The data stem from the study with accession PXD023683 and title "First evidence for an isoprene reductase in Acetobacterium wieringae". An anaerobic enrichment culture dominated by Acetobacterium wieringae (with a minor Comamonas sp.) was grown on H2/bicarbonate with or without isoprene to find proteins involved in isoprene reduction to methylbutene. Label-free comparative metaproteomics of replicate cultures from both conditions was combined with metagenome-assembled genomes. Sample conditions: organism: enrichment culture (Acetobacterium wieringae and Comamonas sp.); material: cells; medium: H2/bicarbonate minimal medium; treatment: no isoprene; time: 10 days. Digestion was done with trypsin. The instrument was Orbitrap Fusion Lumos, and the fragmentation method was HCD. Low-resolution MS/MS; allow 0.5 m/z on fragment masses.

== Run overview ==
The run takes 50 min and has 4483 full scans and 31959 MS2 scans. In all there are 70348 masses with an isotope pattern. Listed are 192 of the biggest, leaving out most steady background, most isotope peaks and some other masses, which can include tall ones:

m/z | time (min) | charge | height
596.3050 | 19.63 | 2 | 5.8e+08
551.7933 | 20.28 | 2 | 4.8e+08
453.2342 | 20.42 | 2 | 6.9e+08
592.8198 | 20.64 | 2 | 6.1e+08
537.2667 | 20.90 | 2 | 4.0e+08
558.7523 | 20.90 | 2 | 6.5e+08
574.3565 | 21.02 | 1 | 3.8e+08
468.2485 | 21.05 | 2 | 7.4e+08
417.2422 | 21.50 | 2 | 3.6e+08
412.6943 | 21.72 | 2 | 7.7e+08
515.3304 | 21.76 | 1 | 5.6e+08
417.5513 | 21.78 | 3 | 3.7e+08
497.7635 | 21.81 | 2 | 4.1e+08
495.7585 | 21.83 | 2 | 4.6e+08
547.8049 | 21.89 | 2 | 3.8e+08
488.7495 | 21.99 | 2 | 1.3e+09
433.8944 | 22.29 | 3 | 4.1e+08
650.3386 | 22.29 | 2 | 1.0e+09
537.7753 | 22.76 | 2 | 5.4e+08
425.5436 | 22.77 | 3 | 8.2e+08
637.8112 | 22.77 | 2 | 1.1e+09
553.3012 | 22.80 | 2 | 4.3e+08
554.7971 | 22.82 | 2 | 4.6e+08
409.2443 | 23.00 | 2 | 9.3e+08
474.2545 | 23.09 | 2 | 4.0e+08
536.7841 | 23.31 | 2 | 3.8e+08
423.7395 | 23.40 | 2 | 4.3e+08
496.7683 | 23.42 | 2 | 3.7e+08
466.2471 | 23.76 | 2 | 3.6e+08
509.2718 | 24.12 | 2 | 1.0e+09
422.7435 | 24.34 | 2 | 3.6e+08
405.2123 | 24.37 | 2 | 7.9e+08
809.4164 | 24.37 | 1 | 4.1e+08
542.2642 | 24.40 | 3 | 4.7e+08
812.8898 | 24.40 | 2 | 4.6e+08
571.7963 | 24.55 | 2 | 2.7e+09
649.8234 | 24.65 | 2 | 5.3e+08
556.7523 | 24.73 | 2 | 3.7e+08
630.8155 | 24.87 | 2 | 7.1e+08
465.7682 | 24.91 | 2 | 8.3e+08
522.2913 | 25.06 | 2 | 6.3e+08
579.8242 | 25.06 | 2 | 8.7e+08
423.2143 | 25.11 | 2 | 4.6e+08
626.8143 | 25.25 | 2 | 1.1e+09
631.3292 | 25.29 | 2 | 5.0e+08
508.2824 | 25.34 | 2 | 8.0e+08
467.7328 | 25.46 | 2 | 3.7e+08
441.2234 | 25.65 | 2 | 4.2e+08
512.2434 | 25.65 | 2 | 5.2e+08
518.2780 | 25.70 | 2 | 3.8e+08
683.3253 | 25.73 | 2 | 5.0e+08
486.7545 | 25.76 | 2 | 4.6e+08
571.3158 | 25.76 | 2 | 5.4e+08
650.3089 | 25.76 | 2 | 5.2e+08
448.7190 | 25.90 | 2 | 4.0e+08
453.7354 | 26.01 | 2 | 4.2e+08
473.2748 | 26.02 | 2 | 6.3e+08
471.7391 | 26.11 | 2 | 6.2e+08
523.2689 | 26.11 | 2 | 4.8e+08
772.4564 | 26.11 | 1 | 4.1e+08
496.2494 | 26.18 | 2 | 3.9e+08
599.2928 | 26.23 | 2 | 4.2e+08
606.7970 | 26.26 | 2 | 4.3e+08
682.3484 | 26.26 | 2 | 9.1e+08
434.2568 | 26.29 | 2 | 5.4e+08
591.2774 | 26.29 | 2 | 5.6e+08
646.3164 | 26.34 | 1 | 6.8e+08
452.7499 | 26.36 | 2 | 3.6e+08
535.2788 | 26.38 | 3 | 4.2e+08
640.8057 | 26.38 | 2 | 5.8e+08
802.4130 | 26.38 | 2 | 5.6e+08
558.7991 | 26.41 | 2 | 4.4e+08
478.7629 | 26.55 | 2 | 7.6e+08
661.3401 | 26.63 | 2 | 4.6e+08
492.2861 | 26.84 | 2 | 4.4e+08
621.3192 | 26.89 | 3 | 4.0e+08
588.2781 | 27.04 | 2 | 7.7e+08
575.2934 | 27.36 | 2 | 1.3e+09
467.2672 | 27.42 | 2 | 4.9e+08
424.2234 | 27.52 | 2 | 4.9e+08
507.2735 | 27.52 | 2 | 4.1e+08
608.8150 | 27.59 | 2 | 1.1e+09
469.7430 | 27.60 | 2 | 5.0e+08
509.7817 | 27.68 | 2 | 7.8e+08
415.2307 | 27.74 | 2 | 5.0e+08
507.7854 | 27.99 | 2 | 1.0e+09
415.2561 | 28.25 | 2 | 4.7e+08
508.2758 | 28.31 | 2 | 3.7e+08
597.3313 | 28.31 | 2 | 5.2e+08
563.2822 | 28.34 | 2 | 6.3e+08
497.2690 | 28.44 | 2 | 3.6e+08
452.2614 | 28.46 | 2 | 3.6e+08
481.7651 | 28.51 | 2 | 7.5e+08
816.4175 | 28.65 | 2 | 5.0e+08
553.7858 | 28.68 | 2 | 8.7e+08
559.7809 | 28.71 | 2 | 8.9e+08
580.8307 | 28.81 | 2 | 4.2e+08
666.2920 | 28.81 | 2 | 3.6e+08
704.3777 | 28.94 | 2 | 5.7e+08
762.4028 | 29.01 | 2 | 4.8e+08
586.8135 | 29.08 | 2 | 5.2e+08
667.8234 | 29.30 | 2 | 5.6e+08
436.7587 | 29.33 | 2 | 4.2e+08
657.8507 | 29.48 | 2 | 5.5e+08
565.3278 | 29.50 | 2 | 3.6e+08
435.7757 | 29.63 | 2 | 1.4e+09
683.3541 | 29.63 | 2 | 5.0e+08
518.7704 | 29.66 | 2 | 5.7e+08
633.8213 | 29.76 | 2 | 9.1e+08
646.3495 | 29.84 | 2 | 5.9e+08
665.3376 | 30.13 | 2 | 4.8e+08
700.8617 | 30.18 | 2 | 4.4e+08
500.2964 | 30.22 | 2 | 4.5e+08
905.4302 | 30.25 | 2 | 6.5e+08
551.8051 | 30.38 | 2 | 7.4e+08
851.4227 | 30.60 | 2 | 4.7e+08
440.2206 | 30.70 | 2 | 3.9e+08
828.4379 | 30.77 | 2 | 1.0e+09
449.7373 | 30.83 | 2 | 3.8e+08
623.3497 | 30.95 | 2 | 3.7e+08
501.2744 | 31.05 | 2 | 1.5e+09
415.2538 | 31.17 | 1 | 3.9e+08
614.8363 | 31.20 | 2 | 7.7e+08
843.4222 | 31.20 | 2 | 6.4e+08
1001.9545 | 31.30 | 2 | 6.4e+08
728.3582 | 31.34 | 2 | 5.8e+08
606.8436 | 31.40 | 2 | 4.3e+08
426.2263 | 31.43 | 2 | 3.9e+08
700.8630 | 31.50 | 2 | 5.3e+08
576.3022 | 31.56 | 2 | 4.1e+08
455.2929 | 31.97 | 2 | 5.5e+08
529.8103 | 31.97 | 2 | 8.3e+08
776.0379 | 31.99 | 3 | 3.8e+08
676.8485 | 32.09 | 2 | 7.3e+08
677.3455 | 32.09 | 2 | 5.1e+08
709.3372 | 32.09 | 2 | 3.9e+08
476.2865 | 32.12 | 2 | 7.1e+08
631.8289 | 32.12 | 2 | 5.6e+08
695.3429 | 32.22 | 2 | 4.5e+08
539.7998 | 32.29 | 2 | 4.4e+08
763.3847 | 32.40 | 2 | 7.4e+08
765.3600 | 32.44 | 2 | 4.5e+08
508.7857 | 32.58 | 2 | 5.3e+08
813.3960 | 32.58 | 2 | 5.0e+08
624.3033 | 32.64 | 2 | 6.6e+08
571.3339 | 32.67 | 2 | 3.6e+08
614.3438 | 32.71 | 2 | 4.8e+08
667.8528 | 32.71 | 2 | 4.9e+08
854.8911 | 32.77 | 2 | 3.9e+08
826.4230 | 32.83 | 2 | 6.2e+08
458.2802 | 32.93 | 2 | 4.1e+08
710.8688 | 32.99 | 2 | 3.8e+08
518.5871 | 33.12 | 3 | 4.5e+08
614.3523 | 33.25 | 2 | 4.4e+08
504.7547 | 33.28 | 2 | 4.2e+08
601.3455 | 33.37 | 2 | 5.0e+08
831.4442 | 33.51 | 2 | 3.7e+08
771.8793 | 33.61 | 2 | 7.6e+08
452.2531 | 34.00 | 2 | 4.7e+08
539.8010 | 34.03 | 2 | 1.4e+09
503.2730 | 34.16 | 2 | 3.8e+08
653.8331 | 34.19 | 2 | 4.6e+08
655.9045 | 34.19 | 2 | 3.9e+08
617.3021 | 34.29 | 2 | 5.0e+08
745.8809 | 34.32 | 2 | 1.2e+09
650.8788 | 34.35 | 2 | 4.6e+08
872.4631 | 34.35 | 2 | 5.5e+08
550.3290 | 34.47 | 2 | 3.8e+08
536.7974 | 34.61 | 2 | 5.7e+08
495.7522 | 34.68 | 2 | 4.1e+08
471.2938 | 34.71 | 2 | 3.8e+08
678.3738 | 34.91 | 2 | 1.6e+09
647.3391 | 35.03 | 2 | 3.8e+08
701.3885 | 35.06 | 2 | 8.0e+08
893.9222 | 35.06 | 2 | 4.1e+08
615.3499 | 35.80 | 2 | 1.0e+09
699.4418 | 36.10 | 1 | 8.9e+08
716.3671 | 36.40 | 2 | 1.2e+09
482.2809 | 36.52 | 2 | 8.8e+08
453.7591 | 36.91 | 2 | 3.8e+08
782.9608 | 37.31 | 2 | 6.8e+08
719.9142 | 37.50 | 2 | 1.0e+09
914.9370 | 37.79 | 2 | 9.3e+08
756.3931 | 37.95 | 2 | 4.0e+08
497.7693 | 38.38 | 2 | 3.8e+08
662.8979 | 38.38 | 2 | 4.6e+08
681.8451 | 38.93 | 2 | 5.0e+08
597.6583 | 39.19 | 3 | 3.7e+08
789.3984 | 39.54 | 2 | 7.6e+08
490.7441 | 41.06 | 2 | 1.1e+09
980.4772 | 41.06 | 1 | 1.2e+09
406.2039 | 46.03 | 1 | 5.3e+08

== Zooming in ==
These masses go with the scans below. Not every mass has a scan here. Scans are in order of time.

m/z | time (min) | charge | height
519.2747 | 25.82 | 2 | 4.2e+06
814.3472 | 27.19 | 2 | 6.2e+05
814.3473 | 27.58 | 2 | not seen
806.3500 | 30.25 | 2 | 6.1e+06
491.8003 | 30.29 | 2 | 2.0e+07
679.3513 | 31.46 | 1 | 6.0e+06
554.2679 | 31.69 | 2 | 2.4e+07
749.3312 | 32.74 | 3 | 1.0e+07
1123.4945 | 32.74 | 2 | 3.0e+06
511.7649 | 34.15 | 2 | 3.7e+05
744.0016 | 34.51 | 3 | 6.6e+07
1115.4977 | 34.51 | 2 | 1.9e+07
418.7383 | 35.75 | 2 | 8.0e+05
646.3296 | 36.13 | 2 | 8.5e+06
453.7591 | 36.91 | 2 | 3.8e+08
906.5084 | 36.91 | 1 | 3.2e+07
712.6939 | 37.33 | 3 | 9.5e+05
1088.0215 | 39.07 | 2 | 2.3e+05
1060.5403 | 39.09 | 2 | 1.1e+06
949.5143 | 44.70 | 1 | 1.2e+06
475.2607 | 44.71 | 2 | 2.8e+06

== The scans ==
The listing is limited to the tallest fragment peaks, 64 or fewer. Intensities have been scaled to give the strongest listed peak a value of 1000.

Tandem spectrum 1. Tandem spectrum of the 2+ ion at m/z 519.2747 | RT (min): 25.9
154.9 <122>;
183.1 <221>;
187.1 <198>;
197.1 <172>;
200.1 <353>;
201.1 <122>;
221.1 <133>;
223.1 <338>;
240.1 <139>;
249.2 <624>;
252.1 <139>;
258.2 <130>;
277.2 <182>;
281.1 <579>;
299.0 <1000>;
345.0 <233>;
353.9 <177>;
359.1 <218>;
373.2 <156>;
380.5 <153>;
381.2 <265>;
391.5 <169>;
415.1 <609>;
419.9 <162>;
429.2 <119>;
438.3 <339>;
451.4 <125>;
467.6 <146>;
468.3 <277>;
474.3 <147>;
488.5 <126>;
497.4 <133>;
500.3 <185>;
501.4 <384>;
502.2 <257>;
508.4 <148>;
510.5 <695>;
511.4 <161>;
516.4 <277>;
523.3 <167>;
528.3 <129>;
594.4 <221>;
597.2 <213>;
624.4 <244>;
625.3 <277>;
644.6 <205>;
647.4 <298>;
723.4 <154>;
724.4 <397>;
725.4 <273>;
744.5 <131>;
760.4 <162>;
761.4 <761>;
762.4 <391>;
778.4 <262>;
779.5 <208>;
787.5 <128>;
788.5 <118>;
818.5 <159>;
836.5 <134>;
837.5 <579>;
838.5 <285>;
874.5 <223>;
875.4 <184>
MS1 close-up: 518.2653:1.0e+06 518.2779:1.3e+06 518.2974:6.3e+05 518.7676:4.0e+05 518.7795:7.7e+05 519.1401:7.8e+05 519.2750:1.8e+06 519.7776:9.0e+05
Match: YLNHYSIK, fairly high, 95%
Labelled peaks:
154.9 <122> ?;
183.1 <221> ?;
187.1 <198> ?;
197.1 <172> ?;
200.1 <353> ?;
201.1 <122> ?;
221.1 <133> ?;
223.1 <338> ?;
240.1 <139> ?;
249.2 <624> a2;
252.1 <139> ?;
258.2 <130> ?;
277.2 <182> b2;
281.1 <579> ?;
299.0 <1000> ?;
345.0 <233> ?;
353.9 <177> ?;
359.1 <218> ?;
373.2 <156> b3-H2O;
380.5 <153> ?;
381.2 <265> ?;
391.5 <169> ?;
415.1 <609> ?;
419.9 <162> ?;
429.2 <119> ?;
438.3 <339> ?;
451.4 <125> ?;
467.6 <146> ?;
468.3 <277> ?;
474.3 <147> ?;
488.5 <126> ?;
497.4 <133> ?;
500.3 <185> ?;
501.4 <384> ?;
502.2 <257> ?;
508.4 <148> ?;
510.5 <695> prec-H2O++;
511.4 <161> ?;
516.4 <277> ?;
523.3 <167> ?;
528.3 <129> b4;
594.4 <221> ?;
597.2 <213> ?;
624.4 <244> ?;
625.3 <277> ?;
644.6 <205> ?;
647.4 <298> y5;
723.4 <154> ?;
724.4 <397> ?;
725.4 <273> ?;
744.5 <131> y6-NH3;
760.4 <162> b6-H2O;
761.4 <761> y6;
762.4 <391> y6 iso1;
778.4 <262> b6;
779.5 <208> ?;
787.5 <128> ?;
788.5 <118> ?;
818.5 <159> ?;
836.5 <134> ?;
837.5 <579> ?;
838.5 <285> ?;
874.5 <223> y7;
875.4 <184> ?

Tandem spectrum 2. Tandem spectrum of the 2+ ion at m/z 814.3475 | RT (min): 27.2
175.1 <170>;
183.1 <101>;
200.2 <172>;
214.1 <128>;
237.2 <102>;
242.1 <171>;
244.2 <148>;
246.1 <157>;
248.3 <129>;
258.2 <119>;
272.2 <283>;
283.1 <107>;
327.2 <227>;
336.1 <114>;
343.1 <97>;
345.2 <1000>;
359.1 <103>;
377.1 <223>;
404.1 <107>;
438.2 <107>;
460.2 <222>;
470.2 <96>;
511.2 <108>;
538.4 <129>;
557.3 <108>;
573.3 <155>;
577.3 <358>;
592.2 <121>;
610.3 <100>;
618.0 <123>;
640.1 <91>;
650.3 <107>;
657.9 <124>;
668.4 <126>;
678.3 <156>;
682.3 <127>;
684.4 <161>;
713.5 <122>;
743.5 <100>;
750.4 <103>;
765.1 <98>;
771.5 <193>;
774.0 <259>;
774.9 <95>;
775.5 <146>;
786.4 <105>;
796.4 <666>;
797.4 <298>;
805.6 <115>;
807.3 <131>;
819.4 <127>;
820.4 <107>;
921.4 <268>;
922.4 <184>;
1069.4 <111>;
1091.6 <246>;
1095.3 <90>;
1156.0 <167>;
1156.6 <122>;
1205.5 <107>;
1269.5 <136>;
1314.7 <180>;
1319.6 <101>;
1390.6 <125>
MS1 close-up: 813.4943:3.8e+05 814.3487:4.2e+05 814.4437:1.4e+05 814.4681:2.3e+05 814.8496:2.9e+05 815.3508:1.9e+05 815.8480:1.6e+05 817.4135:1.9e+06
Match: MNLNSM[+15.9949]NETPMSSR, high, 99%
Labelled peaks:
175.1 <170> y1;
183.1 <101> ?;
200.2 <172> ?;
214.1 <128> ?;
237.2 <102> ?;
242.1 <171> ?;
244.2 <148> y2-H2O;
246.1 <157> b2;
248.3 <129> ?;
258.2 <119> ?;
272.2 <283> ?;
283.1 <107> ?;
327.2 <227> ?;
336.1 <114> ?;
343.1 <97> ?;
345.2 <1000> ?;
359.1 <103> b3;
377.1 <223> ?;
404.1 <107> ?;
438.2 <107> ?;
460.2 <222> ?;
470.2 <96> ?;
511.2 <108> ?;
538.4 <129> ?;
557.3 <108> ?;
573.3 <155> ?;
577.3 <358> y5;
592.2 <121> ?;
610.3 <100> ?;
618.0 <123> ?;
640.1 <91> ?;
650.3 <107> ?;
657.9 <124> ?;
668.4 <126> ?;
678.3 <156> y6;
682.3 <127> ?;
684.4 <161> ?;
713.5 <122> ?;
743.5 <100> ?;
750.4 <103> ?;
765.1 <98> ?;
771.5 <193> ?;
774.0 <259> ?;
774.9 <95> ?;
775.5 <146> ?;
786.4 <105> ?;
796.4 <666> ?;
797.4 <298> ?;
805.6 <115> prec-H2O++;
807.3 <131> y7;
819.4 <127> ?;
820.4 <107> ?;
921.4 <268> y8;
922.4 <184> y8 iso1;
1069.4 <111> ?;
1091.6 <246> ?;
1095.3 <90> ?;
1156.0 <167> ?;
1156.6 <122> ?;
1205.5 <107> ?;
1269.5 <136> y11;
1314.7 <180> ?;
1319.6 <101> ?;
1390.6 <125> ?

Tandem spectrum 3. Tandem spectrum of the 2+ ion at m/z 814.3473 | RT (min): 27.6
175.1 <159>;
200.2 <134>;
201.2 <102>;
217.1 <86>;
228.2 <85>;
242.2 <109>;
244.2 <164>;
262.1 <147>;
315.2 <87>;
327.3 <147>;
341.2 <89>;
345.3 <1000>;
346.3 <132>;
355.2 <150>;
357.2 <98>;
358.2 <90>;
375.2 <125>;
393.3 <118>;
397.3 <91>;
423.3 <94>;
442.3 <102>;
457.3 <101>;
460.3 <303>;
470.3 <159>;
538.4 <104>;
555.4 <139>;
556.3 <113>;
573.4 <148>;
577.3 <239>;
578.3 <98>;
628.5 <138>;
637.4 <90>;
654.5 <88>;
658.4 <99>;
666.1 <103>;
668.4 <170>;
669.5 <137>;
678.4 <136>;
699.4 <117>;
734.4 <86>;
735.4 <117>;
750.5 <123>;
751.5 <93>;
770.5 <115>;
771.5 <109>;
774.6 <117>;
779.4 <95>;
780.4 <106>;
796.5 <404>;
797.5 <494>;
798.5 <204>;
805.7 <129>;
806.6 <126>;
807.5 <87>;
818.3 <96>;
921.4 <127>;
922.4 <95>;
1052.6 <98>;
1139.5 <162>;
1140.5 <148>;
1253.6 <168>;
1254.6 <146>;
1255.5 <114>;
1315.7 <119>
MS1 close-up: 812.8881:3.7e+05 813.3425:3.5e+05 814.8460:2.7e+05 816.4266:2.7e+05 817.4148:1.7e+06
The same precursor as scan 2 and at about the same time. A modification may sit on another residue here, which would move the fragments between the two sites. Recurring here: scan 2's y1, y5, y6 and y8.
Match: M[+15.9949]NLNSMNETPMSSR, high, 99%
Labelled peaks:
175.1 <159> y1;
200.2 <134> ?;
201.2 <102> ?;
217.1 <86> ?;
228.2 <85> ?;
242.2 <109> ?;
244.2 <164> y2-H2O or b2-H2O;
262.1 <147> b2 or y2;
315.2 <87> ?;
327.3 <147> ?;
341.2 <89> ?;
345.3 <1000> ?;
346.3 <132> ?;
355.2 <150> ?;
357.2 <98> b3-H2O;
358.2 <90> ?;
375.2 <125> b3;
393.3 <118> ?;
397.3 <91> ?;
423.3 <94> ?;
442.3 <102> ?;
457.3 <101> ?;
460.3 <303> ?;
470.3 <159> ?;
538.4 <104> ?;
555.4 <139> ?;
556.3 <113> ?;
573.4 <148> ?;
577.3 <239> y5;
578.3 <98> y5 iso1;
628.5 <138> ?;
637.4 <90> ?;
654.5 <88> ?;
658.4 <99> ?;
666.1 <103> ?;
668.4 <170> ?;
669.5 <137> ?;
678.4 <136> y6;
699.4 <117> ?;
734.4 <86> ?;
735.4 <117> ?;
750.5 <123> ?;
751.5 <93> ?;
770.5 <115> ?;
771.5 <109> ?;
774.6 <117> ?;
779.4 <95> ?;
780.4 <106> ?;
796.5 <404> ?;
797.5 <494> ?;
798.5 <204> ?;
805.7 <129> ?;
806.6 <126> ?;
807.5 <87> ?;
818.3 <96> ?;
921.4 <127> y8;
922.4 <95> y8 iso1;
1052.6 <98> y9;
1139.5 <162> y10;
1140.5 <148> y10 iso1;
1253.6 <168> y11;
1254.6 <146> y11 iso1;
1255.5 <114> ?;
1315.7 <119> ?

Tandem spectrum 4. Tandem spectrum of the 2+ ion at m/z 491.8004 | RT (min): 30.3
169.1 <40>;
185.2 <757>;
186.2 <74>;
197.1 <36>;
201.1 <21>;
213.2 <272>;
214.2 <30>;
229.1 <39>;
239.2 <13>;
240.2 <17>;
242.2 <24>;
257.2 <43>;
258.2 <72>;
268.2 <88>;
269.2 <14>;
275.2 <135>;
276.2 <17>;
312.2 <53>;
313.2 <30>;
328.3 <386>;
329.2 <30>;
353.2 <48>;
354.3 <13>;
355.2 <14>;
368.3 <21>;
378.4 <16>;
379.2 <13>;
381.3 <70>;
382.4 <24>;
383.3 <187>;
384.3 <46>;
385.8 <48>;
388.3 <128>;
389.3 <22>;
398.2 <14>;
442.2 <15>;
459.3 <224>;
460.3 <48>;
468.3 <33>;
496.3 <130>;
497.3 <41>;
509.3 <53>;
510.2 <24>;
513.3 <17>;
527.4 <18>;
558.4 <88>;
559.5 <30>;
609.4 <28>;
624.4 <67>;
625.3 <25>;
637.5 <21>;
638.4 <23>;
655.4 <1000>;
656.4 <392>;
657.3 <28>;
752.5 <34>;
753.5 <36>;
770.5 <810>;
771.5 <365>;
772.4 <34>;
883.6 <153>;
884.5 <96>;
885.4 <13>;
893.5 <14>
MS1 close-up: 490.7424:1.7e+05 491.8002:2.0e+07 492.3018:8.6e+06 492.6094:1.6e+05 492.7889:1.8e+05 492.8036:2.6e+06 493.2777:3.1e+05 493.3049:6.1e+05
Match: VLDPVAIQK, high, 99%
Labelled peaks:
169.1 <40> ?;
185.2 <757> a2;
186.2 <74> ?;
197.1 <36> ?;
201.1 <21> ?;
213.2 <272> b2;
214.2 <30> ?;
229.1 <39> ?;
239.2 <13> ?;
240.2 <17> ?;
242.2 <24> ?;
257.2 <43> y2-H2O;
258.2 <72> y2-NH3;
268.2 <88> ?;
269.2 <14> ?;
275.2 <135> y2;
276.2 <17> ?;
312.2 <53> ?;
313.2 <30> ?;
328.3 <386> y6++ or b3;
329.2 <30> ?;
353.2 <48> ?;
354.3 <13> ?;
355.2 <14> ?;
368.3 <21> ?;
378.4 <16> ?;
379.2 <13> ?;
381.3 <70> ?;
382.4 <24> ?;
383.3 <187> ?;
384.3 <46> ?;
385.8 <48> y7++;
388.3 <128> y3;
389.3 <22> y3 iso1;
398.2 <14> ?;
442.2 <15> ?;
459.3 <224> y4;
460.3 <48> y4 iso1;
468.3 <33> ?;
496.3 <130> a5;
497.3 <41> ?;
509.3 <53> ?;
510.2 <24> ?;
513.3 <17> ?;
527.4 <18> ?;
558.4 <88> y5;
559.5 <30> y5 iso1;
609.4 <28> ?;
624.4 <67> ?;
625.3 <25> ?;
637.5 <21> ?;
638.4 <23> y6-NH3;
655.4 <1000> y6;
656.4 <392> y6 iso1;
657.3 <28> ?;
752.5 <34> y7-H2O;
753.5 <36> y7-NH3;
770.5 <810> y7;
771.5 <365> y7 iso1;
772.4 <34> ?;
883.6 <153> y8;
884.5 <96> y8 iso1;
885.4 <13> ?;
893.5 <14> ?

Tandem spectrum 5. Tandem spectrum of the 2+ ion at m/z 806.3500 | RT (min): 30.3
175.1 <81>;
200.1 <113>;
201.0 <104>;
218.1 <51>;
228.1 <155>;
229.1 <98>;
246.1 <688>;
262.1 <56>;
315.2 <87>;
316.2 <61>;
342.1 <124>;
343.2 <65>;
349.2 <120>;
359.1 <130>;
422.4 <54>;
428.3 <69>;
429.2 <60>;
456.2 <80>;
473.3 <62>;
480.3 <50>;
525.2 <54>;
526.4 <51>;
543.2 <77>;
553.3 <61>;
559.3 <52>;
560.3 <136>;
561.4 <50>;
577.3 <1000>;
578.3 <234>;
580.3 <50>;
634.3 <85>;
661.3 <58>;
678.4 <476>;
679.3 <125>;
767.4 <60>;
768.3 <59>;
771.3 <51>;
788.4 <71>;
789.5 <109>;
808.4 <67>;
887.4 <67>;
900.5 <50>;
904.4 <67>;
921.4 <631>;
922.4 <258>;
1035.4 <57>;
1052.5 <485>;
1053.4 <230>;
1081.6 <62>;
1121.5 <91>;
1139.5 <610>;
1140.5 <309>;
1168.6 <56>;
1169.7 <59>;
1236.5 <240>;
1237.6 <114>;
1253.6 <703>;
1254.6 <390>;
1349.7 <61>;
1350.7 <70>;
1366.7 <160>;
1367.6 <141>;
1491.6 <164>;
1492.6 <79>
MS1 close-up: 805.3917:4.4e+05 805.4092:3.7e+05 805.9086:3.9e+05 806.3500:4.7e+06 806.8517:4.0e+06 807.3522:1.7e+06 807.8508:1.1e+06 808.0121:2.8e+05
Compared with scan 3, the neutral mass is about 15.99 Da lighter. The peaks in common include scan 3's y1, y5, y6, y8, y9, y10 and y11. Moved by the same mass: that scan's b3 to 359.1.
Match: MNLNSMNETPMSSR, high, 99%
Labelled peaks:
175.1 <81> y1;
200.1 <113> ?;
201.0 <104> ?;
218.1 <51> a2;
228.1 <155> b2-H2O;
229.1 <98> ?;
246.1 <688> b2;
262.1 <56> y2;
315.2 <87> ?;
316.2 <61> ?;
342.1 <124> b3-NH3;
343.2 <65> ?;
349.2 <120> y3;
359.1 <130> b3;
422.4 <54> ?;
428.3 <69> ?;
429.2 <60> ?;
456.2 <80> b4-NH3;
473.3 <62> b4;
480.3 <50> y4;
525.2 <54> ?;
526.4 <51> ?;
543.2 <77> b5-NH3;
553.3 <61> ?;
559.3 <52> y5-H2O;
560.3 <136> b5;
561.4 <50> b5 iso1;
577.3 <1000> y5;
578.3 <234> y5 iso1;
580.3 <50> ?;
634.3 <85> ?;
661.3 <58> y6-NH3;
678.4 <476> y6;
679.3 <125> y6 iso1;
767.4 <60> ?;
768.3 <59> ?;
771.3 <51> ?;
788.4 <71> b7-NH3;
789.5 <109> ?;
808.4 <67> ?;
887.4 <67> ?;
900.5 <50> ?;
904.4 <67> y8-NH3;
921.4 <631> y8;
922.4 <258> y8 iso1;
1035.4 <57> ?;
1052.5 <485> y9;
1053.4 <230> y9 iso1;
1081.6 <62> ?;
1121.5 <91> y10-H2O;
1139.5 <610> y10;
1140.5 <309> y10 iso1;
1168.6 <56> ?;
1169.7 <59> ?;
1236.5 <240> y11-NH3;
1237.6 <114> y11-NH3 iso1;
1253.6 <703> y11;
1254.6 <390> y11 iso1;
1349.7 <61> y12-NH3;
1350.7 <70> b12;
1366.7 <160> y12;
1367.6 <141> y12 iso1;
1491.6 <164> ?;
1492.6 <79> ?

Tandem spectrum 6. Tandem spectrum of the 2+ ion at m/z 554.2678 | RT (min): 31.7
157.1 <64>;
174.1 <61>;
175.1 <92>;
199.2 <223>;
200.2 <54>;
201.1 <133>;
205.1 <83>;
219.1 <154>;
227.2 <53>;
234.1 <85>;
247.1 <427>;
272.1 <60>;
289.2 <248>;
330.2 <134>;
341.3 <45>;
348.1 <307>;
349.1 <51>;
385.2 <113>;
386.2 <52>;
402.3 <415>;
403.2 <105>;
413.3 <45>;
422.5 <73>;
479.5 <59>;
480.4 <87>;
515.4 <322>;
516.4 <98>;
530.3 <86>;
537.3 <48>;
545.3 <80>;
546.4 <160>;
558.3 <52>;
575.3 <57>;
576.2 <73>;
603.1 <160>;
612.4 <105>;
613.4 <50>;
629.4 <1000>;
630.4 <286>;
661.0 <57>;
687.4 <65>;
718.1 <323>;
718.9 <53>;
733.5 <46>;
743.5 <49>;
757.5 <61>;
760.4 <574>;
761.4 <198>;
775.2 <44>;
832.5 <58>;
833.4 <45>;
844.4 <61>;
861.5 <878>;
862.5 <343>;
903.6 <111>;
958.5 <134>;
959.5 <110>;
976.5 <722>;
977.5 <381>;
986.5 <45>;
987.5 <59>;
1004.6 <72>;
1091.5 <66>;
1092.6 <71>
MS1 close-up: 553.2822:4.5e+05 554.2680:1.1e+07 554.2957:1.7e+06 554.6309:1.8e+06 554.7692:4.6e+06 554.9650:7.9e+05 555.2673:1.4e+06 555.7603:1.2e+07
Match: MDTMNLINR, high, 99%
Labelled peaks:
157.1 <64> y1-H2O;
174.1 <61> ?;
175.1 <92> y1;
199.2 <223> ?;
200.2 <54> ?;
201.1 <133> ?;
205.1 <83> ?;
219.1 <154> a2;
227.2 <53> ?;
234.1 <85> ?;
247.1 <427> b2;
272.1 <60> y2-NH3;
289.2 <248> y2;
330.2 <134> b3-H2O;
341.3 <45> ?;
348.1 <307> b3;
349.1 <51> ?;
385.2 <113> y3-NH3;
386.2 <52> ?;
402.3 <415> y3;
403.2 <105> y3 iso1;
413.3 <45> ?;
422.5 <73> ?;
479.5 <59> ?;
480.4 <87> ?;
515.4 <322> y4;
516.4 <98> y4 iso1;
530.3 <86> ?;
537.3 <48> ?;
545.3 <80> prec-H2O++;
546.4 <160> ?;
558.3 <52> ?;
575.3 <57> b5-H2O;
576.2 <73> b5-NH3;
603.1 <160> ?;
612.4 <105> y5-NH3;
613.4 <50> y5-NH3 iso1;
629.4 <1000> y5;
630.4 <286> y5 iso1;
661.0 <57> ?;
687.4 <65> ?;
718.1 <323> ?;
718.9 <53> ?;
733.5 <46> ?;
743.5 <49> y6-NH3;
757.5 <61> ?;
760.4 <574> y6;
761.4 <198> y6 iso1;
775.2 <44> ?;
832.5 <58> ?;
833.4 <45> ?;
844.4 <61> y7-NH3;
861.5 <878> y7;
862.5 <343> y7 iso1;
903.6 <111> ?;
958.5 <134> y8-H2O;
959.5 <110> ?;
976.5 <722> y8;
977.5 <381> y8 iso1;
986.5 <45> ?;
987.5 <59> ?;
1004.6 <72> ?;
1091.5 <66> ?;
1092.6 <71> ?

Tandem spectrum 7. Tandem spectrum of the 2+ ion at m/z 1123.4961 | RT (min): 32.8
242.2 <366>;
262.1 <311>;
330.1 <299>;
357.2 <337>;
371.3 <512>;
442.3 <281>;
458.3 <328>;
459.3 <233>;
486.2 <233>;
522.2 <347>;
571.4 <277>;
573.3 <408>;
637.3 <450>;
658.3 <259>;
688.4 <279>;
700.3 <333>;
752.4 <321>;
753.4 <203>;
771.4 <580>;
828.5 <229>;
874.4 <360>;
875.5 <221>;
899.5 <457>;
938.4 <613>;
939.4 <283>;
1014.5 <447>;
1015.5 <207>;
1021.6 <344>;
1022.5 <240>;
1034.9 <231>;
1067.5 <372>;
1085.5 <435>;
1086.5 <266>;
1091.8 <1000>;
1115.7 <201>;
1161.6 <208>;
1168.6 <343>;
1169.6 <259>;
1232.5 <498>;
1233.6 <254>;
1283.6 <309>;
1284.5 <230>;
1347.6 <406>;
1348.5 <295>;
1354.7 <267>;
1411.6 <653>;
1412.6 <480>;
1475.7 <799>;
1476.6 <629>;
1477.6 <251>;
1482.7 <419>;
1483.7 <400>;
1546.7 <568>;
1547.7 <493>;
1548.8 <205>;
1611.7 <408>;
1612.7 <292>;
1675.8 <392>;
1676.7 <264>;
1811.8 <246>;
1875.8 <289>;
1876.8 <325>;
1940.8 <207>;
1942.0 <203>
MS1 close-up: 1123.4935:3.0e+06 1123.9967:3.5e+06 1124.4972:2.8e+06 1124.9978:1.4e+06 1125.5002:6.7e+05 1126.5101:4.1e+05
Match: LKEAEEAGADFFGEDDM[+15.9949]IDK, high, 99%
Labelled peaks:
242.2 <366> b2;
262.1 <311> y2;
330.1 <299> ?;
357.2 <337> ?;
371.3 <512> b3;
442.3 <281> b4;
458.3 <328> ?;
459.3 <233> ?;
486.2 <233> ?;
522.2 <347> y4;
571.4 <277> b5;
573.3 <408> ?;
637.3 <450> y5;
658.3 <259> ?;
688.4 <279> ?;
700.3 <333> b6;
752.4 <321> y6;
753.4 <203> ?;
771.4 <580> b7;
828.5 <229> b8;
874.4 <360> ?;
875.5 <221> ?;
899.5 <457> b9;
938.4 <613> y8;
939.4 <283> y8 iso1;
1014.5 <447> b10;
1015.5 <207> b10 iso1;
1021.6 <344> ?;
1022.5 <240> ?;
1034.9 <231> ?;
1067.5 <372> ?;
1085.5 <435> y9;
1086.5 <266> y9 iso1;
1091.8 <1000> ?;
1115.7 <201> ?;
1161.6 <208> b11;
1168.6 <343> ?;
1169.6 <259> ?;
1232.5 <498> y10;
1233.6 <254> y10 iso1;
1283.6 <309> ?;
1284.5 <230> ?;
1347.6 <406> y11;
1348.5 <295> y11 iso1;
1354.7 <267> ?;
1411.6 <653> ?;
1412.6 <480> ?;
1475.7 <799> y13;
1476.6 <629> y13 iso1;
1477.6 <251> ?;
1482.7 <419> ?;
1483.7 <400> ?;
1546.7 <568> y14;
1547.7 <493> y14 iso1;
1548.8 <205> ?;
1611.7 <408> ?;
1612.7 <292> ?;
1675.8 <392> y15;
1676.7 <264> y15 iso1;
1811.8 <246> ?;
1875.8 <289> y17;
1876.8 <325> y17 iso1;
1940.8 <207> ?;
1942.0 <203> ?

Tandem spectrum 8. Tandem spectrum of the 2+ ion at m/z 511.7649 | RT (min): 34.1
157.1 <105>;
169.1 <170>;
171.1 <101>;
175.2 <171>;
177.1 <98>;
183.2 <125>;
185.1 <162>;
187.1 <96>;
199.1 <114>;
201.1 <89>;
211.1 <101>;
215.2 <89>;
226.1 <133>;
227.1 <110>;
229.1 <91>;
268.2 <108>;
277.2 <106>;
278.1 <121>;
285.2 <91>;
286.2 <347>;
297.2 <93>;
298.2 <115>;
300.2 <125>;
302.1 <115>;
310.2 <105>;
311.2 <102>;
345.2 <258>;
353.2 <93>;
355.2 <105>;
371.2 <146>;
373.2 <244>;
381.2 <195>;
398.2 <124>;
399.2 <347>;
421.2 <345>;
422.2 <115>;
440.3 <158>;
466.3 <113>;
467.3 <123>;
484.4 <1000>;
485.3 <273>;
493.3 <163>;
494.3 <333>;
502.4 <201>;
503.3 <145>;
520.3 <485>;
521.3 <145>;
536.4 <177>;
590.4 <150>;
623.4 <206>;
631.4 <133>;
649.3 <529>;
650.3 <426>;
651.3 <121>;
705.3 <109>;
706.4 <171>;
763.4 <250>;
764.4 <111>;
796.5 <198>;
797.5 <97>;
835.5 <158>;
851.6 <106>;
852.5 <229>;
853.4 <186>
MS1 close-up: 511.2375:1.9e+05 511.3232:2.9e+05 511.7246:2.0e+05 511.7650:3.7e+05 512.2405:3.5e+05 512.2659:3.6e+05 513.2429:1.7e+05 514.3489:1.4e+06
Match: no peptide assigned

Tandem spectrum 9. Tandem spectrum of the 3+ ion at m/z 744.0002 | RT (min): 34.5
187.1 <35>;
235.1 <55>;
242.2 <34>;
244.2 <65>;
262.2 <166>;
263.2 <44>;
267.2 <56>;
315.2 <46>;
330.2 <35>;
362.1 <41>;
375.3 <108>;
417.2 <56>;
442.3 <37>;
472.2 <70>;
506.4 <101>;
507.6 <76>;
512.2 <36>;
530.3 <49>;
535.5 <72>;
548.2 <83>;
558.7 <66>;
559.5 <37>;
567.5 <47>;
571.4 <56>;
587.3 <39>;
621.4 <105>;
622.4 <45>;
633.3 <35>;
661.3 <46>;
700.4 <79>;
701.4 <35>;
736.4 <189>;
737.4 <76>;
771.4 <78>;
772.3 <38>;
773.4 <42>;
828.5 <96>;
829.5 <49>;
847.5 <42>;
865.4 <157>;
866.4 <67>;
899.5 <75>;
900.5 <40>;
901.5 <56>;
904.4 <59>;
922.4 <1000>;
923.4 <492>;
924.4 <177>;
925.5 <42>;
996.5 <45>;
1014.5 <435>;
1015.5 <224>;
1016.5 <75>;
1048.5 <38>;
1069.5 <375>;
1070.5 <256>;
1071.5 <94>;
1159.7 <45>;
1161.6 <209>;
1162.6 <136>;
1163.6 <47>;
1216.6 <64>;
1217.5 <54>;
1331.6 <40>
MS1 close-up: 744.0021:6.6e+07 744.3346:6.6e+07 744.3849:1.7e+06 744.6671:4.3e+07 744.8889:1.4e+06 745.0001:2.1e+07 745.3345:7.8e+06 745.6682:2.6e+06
Against scan 7, this peptide measures about 16.00 Da lighter. Recurring here: scan 7's b5, b6, b7, b8, b9, b10, b11 and y2. Shifted by that mass: scan 7's y4 to 506.4, y5 to 621.4, y6 to 736.4, y8 to 922.4, y9 to 1069.5.
Match: LKEAEEAGADFFGEDDMIDK, high, 99%
Labelled peaks:
187.1 <35> ?;
235.1 <55> ?;
242.2 <34> b2;
244.2 <65> y2-H2O;
262.2 <166> y2;
263.2 <44> ?;
267.2 <56> ?;
315.2 <46> ?;
330.2 <35> ?;
362.1 <41> ?;
375.3 <108> y3;
417.2 <56> ?;
442.3 <37> b4;
472.2 <70> ?;
506.4 <101> y4;
507.6 <76> ?;
512.2 <36> ?;
530.3 <49> ?;
535.5 <72> y9++;
548.2 <83> ?;
558.7 <66> ?;
559.5 <37> ?;
567.5 <47> ?;
571.4 <56> b5;
587.3 <39> ?;
621.4 <105> y5;
622.4 <45> y5 iso1;
633.3 <35> ?;
661.3 <46> ?;
700.4 <79> b6;
701.4 <35> b6 iso1;
736.4 <189> y6;
737.4 <76> y6 iso1;
771.4 <78> b7;
772.3 <38> b7 iso1;
773.4 <42> ?;
828.5 <96> b8;
829.5 <49> b8 iso1;
847.5 <42> y7-H2O;
865.4 <157> y7;
866.4 <67> y7 iso1;
899.5 <75> b9;
900.5 <40> b9 iso1;
901.5 <56> ?;
904.4 <59> y8-H2O;
922.4 <1000> y8;
923.4 <492> y8 iso1;
924.4 <177> ?;
925.5 <42> ?;
996.5 <45> b10-H2O;
1014.5 <435> b10;
1015.5 <224> b10 iso1;
1016.5 <75> ?;
1048.5 <38> ?;
1069.5 <375> y9;
1070.5 <256> y9 iso1;
1071.5 <94> ?;
1159.7 <45> ?;
1161.6 <209> b11;
1162.6 <136> b11 iso1;
1163.6 <47> ?;
1216.6 <64> y10;
1217.5 <54> y10 iso1;
1331.6 <40> y11

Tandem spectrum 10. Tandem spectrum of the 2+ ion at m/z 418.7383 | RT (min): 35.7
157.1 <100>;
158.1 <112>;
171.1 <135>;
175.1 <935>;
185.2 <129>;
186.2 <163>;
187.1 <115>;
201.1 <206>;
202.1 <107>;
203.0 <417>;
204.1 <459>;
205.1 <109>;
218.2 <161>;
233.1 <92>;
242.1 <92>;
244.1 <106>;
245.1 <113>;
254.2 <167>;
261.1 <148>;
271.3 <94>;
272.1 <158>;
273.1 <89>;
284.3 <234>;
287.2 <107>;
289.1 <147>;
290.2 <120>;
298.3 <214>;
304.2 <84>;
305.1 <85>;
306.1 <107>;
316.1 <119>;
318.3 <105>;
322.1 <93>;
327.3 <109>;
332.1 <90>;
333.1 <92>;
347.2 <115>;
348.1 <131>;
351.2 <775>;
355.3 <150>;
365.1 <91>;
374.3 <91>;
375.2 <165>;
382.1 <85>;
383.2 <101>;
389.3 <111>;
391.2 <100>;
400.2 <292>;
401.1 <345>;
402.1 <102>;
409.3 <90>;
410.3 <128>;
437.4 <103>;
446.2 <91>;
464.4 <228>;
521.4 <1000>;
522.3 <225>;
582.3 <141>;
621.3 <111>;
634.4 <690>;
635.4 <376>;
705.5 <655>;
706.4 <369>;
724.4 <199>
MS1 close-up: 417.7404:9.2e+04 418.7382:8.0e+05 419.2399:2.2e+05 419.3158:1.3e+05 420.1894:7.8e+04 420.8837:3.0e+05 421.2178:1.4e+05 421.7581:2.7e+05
Match: MAIGLFGK, high, 99%
Labelled peaks:
157.1 <100> ?;
158.1 <112> ?;
171.1 <135> ?;
175.1 <935> a2;
185.2 <129> b2-H2O;
186.2 <163> y2-H2O;
187.1 <115> ?;
201.1 <206> ?;
202.1 <107> ?;
203.0 <417> b2;
204.1 <459> y2;
205.1 <109> ?;
218.2 <161> ?;
233.1 <92> ?;
242.1 <92> ?;
244.1 <106> ?;
245.1 <113> ?;
254.2 <167> ?;
261.1 <148> ?;
271.3 <94> ?;
272.1 <158> ?;
273.1 <89> ?;
284.3 <234> ?;
287.2 <107> ?;
289.1 <147> ?;
290.2 <120> ?;
298.3 <214> b3-H2O;
304.2 <84> ?;
305.1 <85> ?;
306.1 <107> ?;
316.1 <119> b3;
318.3 <105> ?;
322.1 <93> ?;
327.3 <109> ?;
332.1 <90> ?;
333.1 <92> ?;
347.2 <115> ?;
348.1 <131> ?;
351.2 <775> y3;
355.3 <150> ?;
365.1 <91> ?;
374.3 <91> ?;
375.2 <165> ?;
382.1 <85> ?;
383.2 <101> ?;
389.3 <111> ?;
391.2 <100> ?;
400.2 <292> ?;
401.1 <345> ?;
402.1 <102> ?;
409.3 <90> ?;
410.3 <128> ?;
437.4 <103> ?;
446.2 <91> ?;
464.4 <228> y4;
521.4 <1000> y5;
522.3 <225> y5 iso1;
582.3 <141> ?;
621.3 <111> ?;
634.4 <690> y6;
635.4 <376> y6 iso1;
705.5 <655> y7;
706.4 <369> y7 iso1;
724.4 <199> ?

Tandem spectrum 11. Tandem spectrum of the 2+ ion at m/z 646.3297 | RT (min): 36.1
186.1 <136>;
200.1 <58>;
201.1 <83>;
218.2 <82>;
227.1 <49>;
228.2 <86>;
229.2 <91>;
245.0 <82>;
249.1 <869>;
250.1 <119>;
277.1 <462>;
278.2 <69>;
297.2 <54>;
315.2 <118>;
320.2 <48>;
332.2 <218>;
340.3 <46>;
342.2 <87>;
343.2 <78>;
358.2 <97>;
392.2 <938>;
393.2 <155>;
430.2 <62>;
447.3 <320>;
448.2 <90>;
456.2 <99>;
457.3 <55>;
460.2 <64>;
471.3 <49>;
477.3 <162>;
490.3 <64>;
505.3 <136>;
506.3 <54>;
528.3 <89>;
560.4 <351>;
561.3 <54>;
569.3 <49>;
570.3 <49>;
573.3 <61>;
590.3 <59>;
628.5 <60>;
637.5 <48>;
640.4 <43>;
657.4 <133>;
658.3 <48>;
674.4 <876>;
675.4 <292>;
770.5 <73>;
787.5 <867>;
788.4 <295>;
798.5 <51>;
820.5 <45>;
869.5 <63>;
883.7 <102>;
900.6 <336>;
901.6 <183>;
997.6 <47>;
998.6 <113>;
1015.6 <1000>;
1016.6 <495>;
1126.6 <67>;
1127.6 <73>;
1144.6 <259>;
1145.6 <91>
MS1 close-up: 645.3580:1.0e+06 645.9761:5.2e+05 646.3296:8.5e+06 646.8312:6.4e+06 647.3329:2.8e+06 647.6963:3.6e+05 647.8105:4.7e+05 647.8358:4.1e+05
Match: FEDLLNLDNAK, high, 99%
Labelled peaks:
186.1 <136> ?;
200.1 <58> y2-H2O;
201.1 <83> y2-NH3;
218.2 <82> y2;
227.1 <49> ?;
228.2 <86> ?;
229.2 <91> ?;
245.0 <82> ?;
249.1 <869> a2;
250.1 <119> ?;
277.1 <462> b2;
278.2 <69> ?;
297.2 <54> ?;
315.2 <118> y3-NH3;
320.2 <48> ?;
332.2 <218> y3;
340.3 <46> ?;
342.2 <87> ?;
343.2 <78> ?;
358.2 <97> ?;
392.2 <938> b3;
393.2 <155> b3 iso1;
430.2 <62> y4-NH3;
447.3 <320> y4;
448.2 <90> y4 iso1;
456.2 <99> ?;
457.3 <55> ?;
460.2 <64> ?;
471.3 <49> ?;
477.3 <162> a4;
490.3 <64> ?;
505.3 <136> b4;
506.3 <54> b4 iso1;
528.3 <89> ?;
560.4 <351> y5;
561.3 <54> y5 iso1;
569.3 <49> ?;
570.3 <49> ?;
573.3 <61> ?;
590.3 <59> a5;
628.5 <60> ?;
637.5 <48> prec-H2O++;
640.4 <43> ?;
657.4 <133> y6-NH3;
658.3 <48> y6-NH3 iso1;
674.4 <876> y6;
675.4 <292> y6 iso1;
770.5 <73> y7-NH3;
787.5 <867> y7;
788.4 <295> y7 iso1;
798.5 <51> ?;
820.5 <45> ?;
869.5 <63> ?;
883.7 <102> ?;
900.6 <336> y8;
901.6 <183> y8 iso1;
997.6 <47> y9-H2O;
998.6 <113> y9-NH3;
1015.6 <1000> y9;
1016.6 <495> y9 iso1;
1126.6 <67> y10-H2O;
1127.6 <73> ?;
1144.6 <259> y10;
1145.6 <91> b10

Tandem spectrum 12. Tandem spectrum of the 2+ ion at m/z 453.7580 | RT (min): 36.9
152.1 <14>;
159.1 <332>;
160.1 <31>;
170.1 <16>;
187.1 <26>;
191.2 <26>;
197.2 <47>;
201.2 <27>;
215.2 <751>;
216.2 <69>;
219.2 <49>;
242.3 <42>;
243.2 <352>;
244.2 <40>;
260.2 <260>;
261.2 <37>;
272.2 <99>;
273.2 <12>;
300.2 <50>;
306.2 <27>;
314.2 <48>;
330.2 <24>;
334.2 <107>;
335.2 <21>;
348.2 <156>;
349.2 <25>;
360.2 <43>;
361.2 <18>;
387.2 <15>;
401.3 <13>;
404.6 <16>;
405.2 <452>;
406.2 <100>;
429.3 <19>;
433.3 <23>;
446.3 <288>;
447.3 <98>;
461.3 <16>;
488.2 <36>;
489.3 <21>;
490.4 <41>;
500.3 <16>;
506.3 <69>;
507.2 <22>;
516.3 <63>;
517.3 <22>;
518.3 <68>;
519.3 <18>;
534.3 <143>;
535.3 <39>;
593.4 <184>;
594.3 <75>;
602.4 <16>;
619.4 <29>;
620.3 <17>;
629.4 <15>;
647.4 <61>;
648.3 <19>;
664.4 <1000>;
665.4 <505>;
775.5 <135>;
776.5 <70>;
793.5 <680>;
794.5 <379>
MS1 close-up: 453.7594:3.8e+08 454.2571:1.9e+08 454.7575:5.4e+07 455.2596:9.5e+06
Match: LEAFWIK, high, 99%
Labelled peaks:
152.1 <14> ?;
159.1 <332> imm. W;
160.1 <31> ?;
170.1 <16> ?;
187.1 <26> ?;
191.2 <26> ?;
197.2 <47> ?;
201.2 <27> ?;
215.2 <751> a2;
216.2 <69> ?;
219.2 <49> ?;
242.3 <42> y2-H2O;
243.2 <352> b2;
244.2 <40> ?;
260.2 <260> y2;
261.2 <37> ?;
272.2 <99> ?;
273.2 <12> ?;
300.2 <50> ?;
306.2 <27> ?;
314.2 <48> b3;
330.2 <24> ?;
334.2 <107> ?;
335.2 <21> ?;
348.2 <156> ?;
349.2 <25> ?;
360.2 <43> ?;
361.2 <18> ?;
387.2 <15> ?;
401.3 <13> ?;
404.6 <16> ?;
405.2 <452> ?;
406.2 <100> ?;
429.3 <19> ?;
433.3 <23> a4;
446.3 <288> y3;
447.3 <98> y3 iso1;
461.3 <16> b4;
488.2 <36> ?;
489.3 <21> ?;
490.4 <41> ?;
500.3 <16> ?;
506.3 <69> ?;
507.2 <22> ?;
516.3 <63> ?;
517.3 <22> ?;
518.3 <68> ?;
519.3 <18> ?;
534.3 <143> ?;
535.3 <39> ?;
593.4 <184> y4;
594.3 <75> y4 iso1;
602.4 <16> ?;
619.4 <29> a5;
620.3 <17> ?;
629.4 <15> b5-H2O;
647.4 <61> ?;
648.3 <19> ?;
664.4 <1000> y5;
665.4 <505> y5 iso1;
775.5 <135> y6-H2O;
776.5 <70> ?;
793.5 <680> y6;
794.5 <379> y6 iso1

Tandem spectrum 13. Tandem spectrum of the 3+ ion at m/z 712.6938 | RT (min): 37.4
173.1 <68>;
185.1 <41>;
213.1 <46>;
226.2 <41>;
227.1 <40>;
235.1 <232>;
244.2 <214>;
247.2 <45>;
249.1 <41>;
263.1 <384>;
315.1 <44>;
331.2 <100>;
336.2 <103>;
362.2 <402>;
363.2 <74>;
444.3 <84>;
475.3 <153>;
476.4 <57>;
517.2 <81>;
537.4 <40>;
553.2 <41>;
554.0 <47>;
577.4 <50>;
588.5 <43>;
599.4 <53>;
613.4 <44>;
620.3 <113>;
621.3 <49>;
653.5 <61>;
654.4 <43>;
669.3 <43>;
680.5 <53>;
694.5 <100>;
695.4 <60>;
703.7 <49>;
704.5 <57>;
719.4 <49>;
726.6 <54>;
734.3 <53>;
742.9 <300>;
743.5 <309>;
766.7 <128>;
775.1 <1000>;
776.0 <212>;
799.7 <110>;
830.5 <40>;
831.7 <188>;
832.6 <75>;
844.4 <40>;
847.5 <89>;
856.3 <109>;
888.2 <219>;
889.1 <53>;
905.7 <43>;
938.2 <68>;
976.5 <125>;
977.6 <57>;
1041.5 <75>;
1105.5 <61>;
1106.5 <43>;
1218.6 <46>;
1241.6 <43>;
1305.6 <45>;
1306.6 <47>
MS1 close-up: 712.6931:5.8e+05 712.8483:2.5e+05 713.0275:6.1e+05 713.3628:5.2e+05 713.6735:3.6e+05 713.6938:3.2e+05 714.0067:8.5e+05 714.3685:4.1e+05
Match: DFVLIPPDRVDYM[+15.9949]DISPK, high, 99%
Labelled peaks:
173.1 <68> ?;
185.1 <41> ?;
213.1 <46> ?;
226.2 <41> y2-H2O;
227.1 <40> ?;
235.1 <232> a2;
244.2 <214> y2;
247.2 <45> ?;
249.1 <41> ?;
263.1 <384> b2;
315.1 <44> ?;
331.2 <100> y3;
336.2 <103> ?;
362.2 <402> b3;
363.2 <74> b3 iso1;
444.3 <84> y4;
475.3 <153> b4;
476.4 <57> b4 iso1;
517.2 <81> y13+++;
537.4 <40> ?;
553.2 <41> ?;
554.0 <47> ?;
577.4 <50> ?;
588.5 <43> b5;
599.4 <53> ?;
613.4 <44> ?;
620.3 <113> y10++;
621.3 <49> ?;
653.5 <61> ?;
654.4 <43> ?;
669.3 <43> ?;
680.5 <53> ?;
694.5 <100> ?;
695.4 <60> ?;
703.7 <49> ?;
704.5 <57> ?;
719.4 <49> ?;
726.6 <54> y12++;
734.3 <53> ?;
742.9 <300> ?;
743.5 <309> ?;
766.7 <128> ?;
775.1 <1000> y13++;
776.0 <212> ?;
799.7 <110> ?;
830.5 <40> ?;
831.7 <188> y14++;
832.6 <75> ?;
844.4 <40> ?;
847.5 <89> ?;
856.3 <109> ?;
888.2 <219> y15++;
889.1 <53> ?;
905.7 <43> ?;
938.2 <68> ?;
976.5 <125> ?;
977.6 <57> ?;
1041.5 <75> ?;
1105.5 <61> ?;
1106.5 <43> ?;
1218.6 <46> ?;
1241.6 <43> ?;
1305.6 <45> ?;
1306.6 <47> ?

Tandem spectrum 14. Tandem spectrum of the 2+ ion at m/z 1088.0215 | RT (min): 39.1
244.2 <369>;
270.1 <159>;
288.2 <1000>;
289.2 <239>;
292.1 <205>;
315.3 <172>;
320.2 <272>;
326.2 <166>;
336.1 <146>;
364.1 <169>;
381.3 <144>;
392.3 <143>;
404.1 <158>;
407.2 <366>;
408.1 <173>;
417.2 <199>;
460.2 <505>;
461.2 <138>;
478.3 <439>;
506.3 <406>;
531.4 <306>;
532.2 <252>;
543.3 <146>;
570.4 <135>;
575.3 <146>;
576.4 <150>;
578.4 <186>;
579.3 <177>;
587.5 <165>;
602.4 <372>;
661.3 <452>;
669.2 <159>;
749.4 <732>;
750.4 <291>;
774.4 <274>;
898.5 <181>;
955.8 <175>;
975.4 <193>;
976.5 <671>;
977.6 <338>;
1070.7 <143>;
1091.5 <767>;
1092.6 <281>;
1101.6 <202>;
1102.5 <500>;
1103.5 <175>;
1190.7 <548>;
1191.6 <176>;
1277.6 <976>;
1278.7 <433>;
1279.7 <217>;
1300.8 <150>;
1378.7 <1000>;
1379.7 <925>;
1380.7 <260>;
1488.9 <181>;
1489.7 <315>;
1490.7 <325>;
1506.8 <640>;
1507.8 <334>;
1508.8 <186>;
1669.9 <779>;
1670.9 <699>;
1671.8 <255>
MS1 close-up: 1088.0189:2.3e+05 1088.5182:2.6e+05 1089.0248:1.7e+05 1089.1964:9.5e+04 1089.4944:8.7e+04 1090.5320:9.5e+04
Match: ADYGVYQTSVDNIFAAGDIR, high, 99%
Labelled peaks:
244.2 <369> ?;
270.1 <159> ?;
288.2 <1000> y2;
289.2 <239> ?;
292.1 <205> ?;
315.3 <172> ?;
320.2 <272> ?;
326.2 <166> ?;
336.1 <146> ?;
364.1 <169> ?;
381.3 <144> ?;
392.3 <143> ?;
404.1 <158> ?;
407.2 <366> b4;
408.1 <173> ?;
417.2 <199> ?;
460.2 <505> y4;
461.2 <138> y4 iso1;
478.3 <439> a5;
506.3 <406> b5;
531.4 <306> y5;
532.2 <252> ?;
543.3 <146> ?;
570.4 <135> ?;
575.3 <146> ?;
576.4 <150> ?;
578.4 <186> ?;
579.3 <177> ?;
587.5 <165> ?;
602.4 <372> y6;
661.3 <452> ?;
669.2 <159> b6;
749.4 <732> y7;
750.4 <291> y7 iso1;
774.4 <274> ?;
898.5 <181> b8;
955.8 <175> ?;
975.4 <193> ?;
976.5 <671> y9;
977.6 <338> y9 iso1;
1070.7 <143> ?;
1091.5 <767> y10;
1092.6 <281> y10 iso1;
1101.6 <202> ?;
1102.5 <500> ?;
1103.5 <175> ?;
1190.7 <548> y11;
1191.6 <176> y11 iso1;
1277.6 <976> y12;
1278.7 <433> y12 iso1;
1279.7 <217> ?;
1300.8 <150> ?;
1378.7 <1000> y13;
1379.7 <925> y13 iso1;
1380.7 <260> ?;
1488.9 <181> ?;
1489.7 <315> ?;
1490.7 <325> ?;
1506.8 <640> y14;
1507.8 <334> y14 iso1;
1508.8 <186> ?;
1669.9 <779> y15;
1670.9 <699> y15 iso1;
1671.8 <255> ?

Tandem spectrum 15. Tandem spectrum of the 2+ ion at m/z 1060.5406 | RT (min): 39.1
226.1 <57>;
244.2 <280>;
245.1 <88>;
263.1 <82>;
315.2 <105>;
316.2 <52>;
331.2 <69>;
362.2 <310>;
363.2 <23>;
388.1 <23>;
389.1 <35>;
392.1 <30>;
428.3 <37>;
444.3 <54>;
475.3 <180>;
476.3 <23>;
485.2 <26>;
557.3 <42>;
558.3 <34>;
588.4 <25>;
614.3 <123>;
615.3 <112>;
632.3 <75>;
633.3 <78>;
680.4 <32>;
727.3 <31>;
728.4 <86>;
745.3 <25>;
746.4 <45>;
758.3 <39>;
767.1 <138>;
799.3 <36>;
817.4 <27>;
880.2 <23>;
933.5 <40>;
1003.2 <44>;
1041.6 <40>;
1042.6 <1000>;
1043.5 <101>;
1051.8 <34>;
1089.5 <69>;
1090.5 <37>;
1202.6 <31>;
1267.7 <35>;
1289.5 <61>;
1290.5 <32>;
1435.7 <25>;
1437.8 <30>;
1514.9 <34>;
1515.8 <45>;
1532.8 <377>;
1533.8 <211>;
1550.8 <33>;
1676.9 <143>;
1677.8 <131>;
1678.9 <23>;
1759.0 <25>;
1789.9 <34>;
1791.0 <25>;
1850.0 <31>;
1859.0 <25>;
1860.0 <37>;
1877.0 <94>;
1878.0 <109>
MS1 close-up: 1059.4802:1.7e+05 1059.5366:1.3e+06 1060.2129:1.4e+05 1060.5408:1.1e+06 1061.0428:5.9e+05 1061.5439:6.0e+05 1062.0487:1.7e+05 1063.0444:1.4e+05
Relative to scan 13, the neutral mass is about 15.99 Da lighter. The peaks in common include scan 13's b2, b3, b4, b5, y2, y3 and y4. Shifted by that mass, divided by the ion's charge: that scan's y13++ to 767.1, y15++ to 880.2.
Match: DFVLIPPDRVDYMDISPK, high, 99%
Labelled peaks:
226.1 <57> y2-H2O;
244.2 <280> y2;
245.1 <88> ?;
263.1 <82> b2;
315.2 <105> ?;
316.2 <52> ?;
331.2 <69> y3;
362.2 <310> b3;
363.2 <23> b3 iso1;
388.1 <23> ?;
389.1 <35> ?;
392.1 <30> ?;
428.3 <37> ?;
444.3 <54> y4;
475.3 <180> b4;
476.3 <23> b4 iso1;
485.2 <26> ?;
557.3 <42> ?;
558.3 <34> ?;
588.4 <25> b5;
614.3 <123> ?;
615.3 <112> ?;
632.3 <75> ?;
633.3 <78> ?;
680.4 <32> ?;
727.3 <31> ?;
728.4 <86> ?;
745.3 <25> ?;
746.4 <45> ?;
758.3 <39> ?;
767.1 <138> y13++;
799.3 <36> ?;
817.4 <27> ?;
880.2 <23> y15++;
933.5 <40> ?;
1003.2 <44> y17++;
1041.6 <40> ?;
1042.6 <1000> ?;
1043.5 <101> ?;
1051.8 <34> ?;
1089.5 <69> ?;
1090.5 <37> ?;
1202.6 <31> ?;
1267.7 <35> b11;
1289.5 <61> ?;
1290.5 <32> ?;
1435.7 <25> y12;
1437.8 <30> ?;
1514.9 <34> ?;
1515.8 <45> y13-NH3;
1532.8 <377> y13;
1533.8 <211> y13 iso1;
1550.8 <33> ?;
1676.9 <143> b14;
1677.8 <131> b14 iso1;
1678.9 <23> ?;
1759.0 <25> y15;
1789.9 <34> b15;
1791.0 <25> b15 iso1;
1850.0 <31> ?;
1859.0 <25> b16-H2O;
1860.0 <37> b16-NH3;
1877.0 <94> b16;
1878.0 <109> b16 iso1

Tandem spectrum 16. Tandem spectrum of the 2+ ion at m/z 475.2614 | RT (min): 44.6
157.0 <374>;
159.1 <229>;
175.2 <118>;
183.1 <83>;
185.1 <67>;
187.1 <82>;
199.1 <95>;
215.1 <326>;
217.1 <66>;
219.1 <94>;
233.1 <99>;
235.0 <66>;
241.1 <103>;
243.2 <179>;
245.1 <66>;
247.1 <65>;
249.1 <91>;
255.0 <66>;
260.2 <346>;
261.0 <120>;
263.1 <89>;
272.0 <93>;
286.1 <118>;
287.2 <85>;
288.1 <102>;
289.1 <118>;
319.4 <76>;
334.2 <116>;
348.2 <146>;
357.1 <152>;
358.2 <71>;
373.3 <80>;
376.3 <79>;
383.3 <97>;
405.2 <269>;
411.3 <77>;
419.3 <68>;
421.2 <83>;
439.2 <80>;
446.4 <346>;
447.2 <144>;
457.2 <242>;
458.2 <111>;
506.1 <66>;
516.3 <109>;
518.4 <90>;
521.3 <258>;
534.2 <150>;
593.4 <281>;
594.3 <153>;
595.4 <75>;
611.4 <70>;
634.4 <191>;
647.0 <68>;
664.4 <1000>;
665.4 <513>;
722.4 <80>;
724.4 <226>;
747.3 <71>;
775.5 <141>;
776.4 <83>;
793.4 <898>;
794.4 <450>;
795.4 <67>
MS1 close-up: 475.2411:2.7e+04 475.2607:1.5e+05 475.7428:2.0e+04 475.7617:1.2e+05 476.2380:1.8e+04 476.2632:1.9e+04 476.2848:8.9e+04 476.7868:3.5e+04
Against scan 12, the neutral mass is about 43.01 Da heavier. Shared peaks include that scan's y2, y3, y4, y5 and y6. Moved by the same mass: scan 12's b2 to 286.1, b3 to 357.1.
Match: [+43.0058]-LEAFWIK, fairly high, 85%
Labelled peaks:
157.0 <374> b1;
159.1 <229> imm. W;
175.2 <118> ?;
183.1 <83> ?;
185.1 <67> ?;
187.1 <82> ?;
199.1 <95> ?;
215.1 <326> ?;
217.1 <66> ?;
219.1 <94> ?;
233.1 <99> ?;
235.0 <66> ?;
241.1 <103> ?;
243.2 <179> y2-NH3;
245.1 <66> ?;
247.1 <65> ?;
249.1 <91> ?;
255.0 <66> ?;
260.2 <346> y2;
261.0 <120> ?;
263.1 <89> ?;
272.0 <93> ?;
286.1 <118> b2;
287.2 <85> ?;
288.1 <102> ?;
289.1 <118> ?;
319.4 <76> ?;
334.2 <116> ?;
348.2 <146> ?;
357.1 <152> b3;
358.2 <71> ?;
373.3 <80> ?;
376.3 <79> ?;
383.3 <97> ?;
405.2 <269> ?;
411.3 <77> ?;
419.3 <68> ?;
421.2 <83> ?;
439.2 <80> ?;
446.4 <346> y3;
447.2 <144> y3 iso1;
457.2 <242> ?;
458.2 <111> ?;
506.1 <66> ?;
516.3 <109> ?;
518.4 <90> ?;
521.3 <258> ?;
534.2 <150> ?;
593.4 <281> y4;
594.3 <153> ?;
595.4 <75> ?;
611.4 <70> ?;
634.4 <191> ?;
647.0 <68> ?;
664.4 <1000> y5;
665.4 <513> y5 iso1;
722.4 <80> ?;
724.4 <226> ?;
747.3 <71> ?;
775.5 <141> ?;
776.4 <83> ?;
793.4 <898> y6;
794.4 <450> y6 iso1;
795.4 <67> ?

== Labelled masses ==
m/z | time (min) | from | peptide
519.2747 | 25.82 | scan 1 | YLNHYSIK
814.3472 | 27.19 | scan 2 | MNLNSM[+15.9949]NETPMSSR
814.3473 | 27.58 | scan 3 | M[+15.9949]NLNSMNETPMSSR
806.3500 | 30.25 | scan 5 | MNLNSMNETPMSSR
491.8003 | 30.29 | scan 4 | VLDPVAIQK
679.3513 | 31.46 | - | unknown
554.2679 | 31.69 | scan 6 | MDTMNLINR
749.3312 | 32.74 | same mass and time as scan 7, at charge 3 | LKEAEEAGADFFGEDDM[+15.9949]IDK
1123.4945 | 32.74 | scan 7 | LKEAEEAGADFFGEDDM[+15.9949]IDK
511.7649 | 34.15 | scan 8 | unknown
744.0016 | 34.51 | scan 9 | LKEAEEAGADFFGEDDMIDK
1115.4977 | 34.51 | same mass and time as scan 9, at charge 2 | LKEAEEAGADFFGEDDMIDK
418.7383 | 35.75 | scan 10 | MAIGLFGK
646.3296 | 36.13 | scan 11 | FEDLLNLDNAK
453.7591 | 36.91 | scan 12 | LEAFWIK
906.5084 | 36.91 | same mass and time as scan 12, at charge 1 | LEAFWIK
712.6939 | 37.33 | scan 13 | DFVLIPPDRVDYM[+15.9949]DISPK
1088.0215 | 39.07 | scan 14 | ADYGVYQTSVDNIFAAGDIR
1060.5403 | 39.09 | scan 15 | DFVLIPPDRVDYMDISPK
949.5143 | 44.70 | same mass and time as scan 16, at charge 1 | [+43.0058]-LEAFWIK
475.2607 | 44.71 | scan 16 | [+43.0058]-LEAFWIK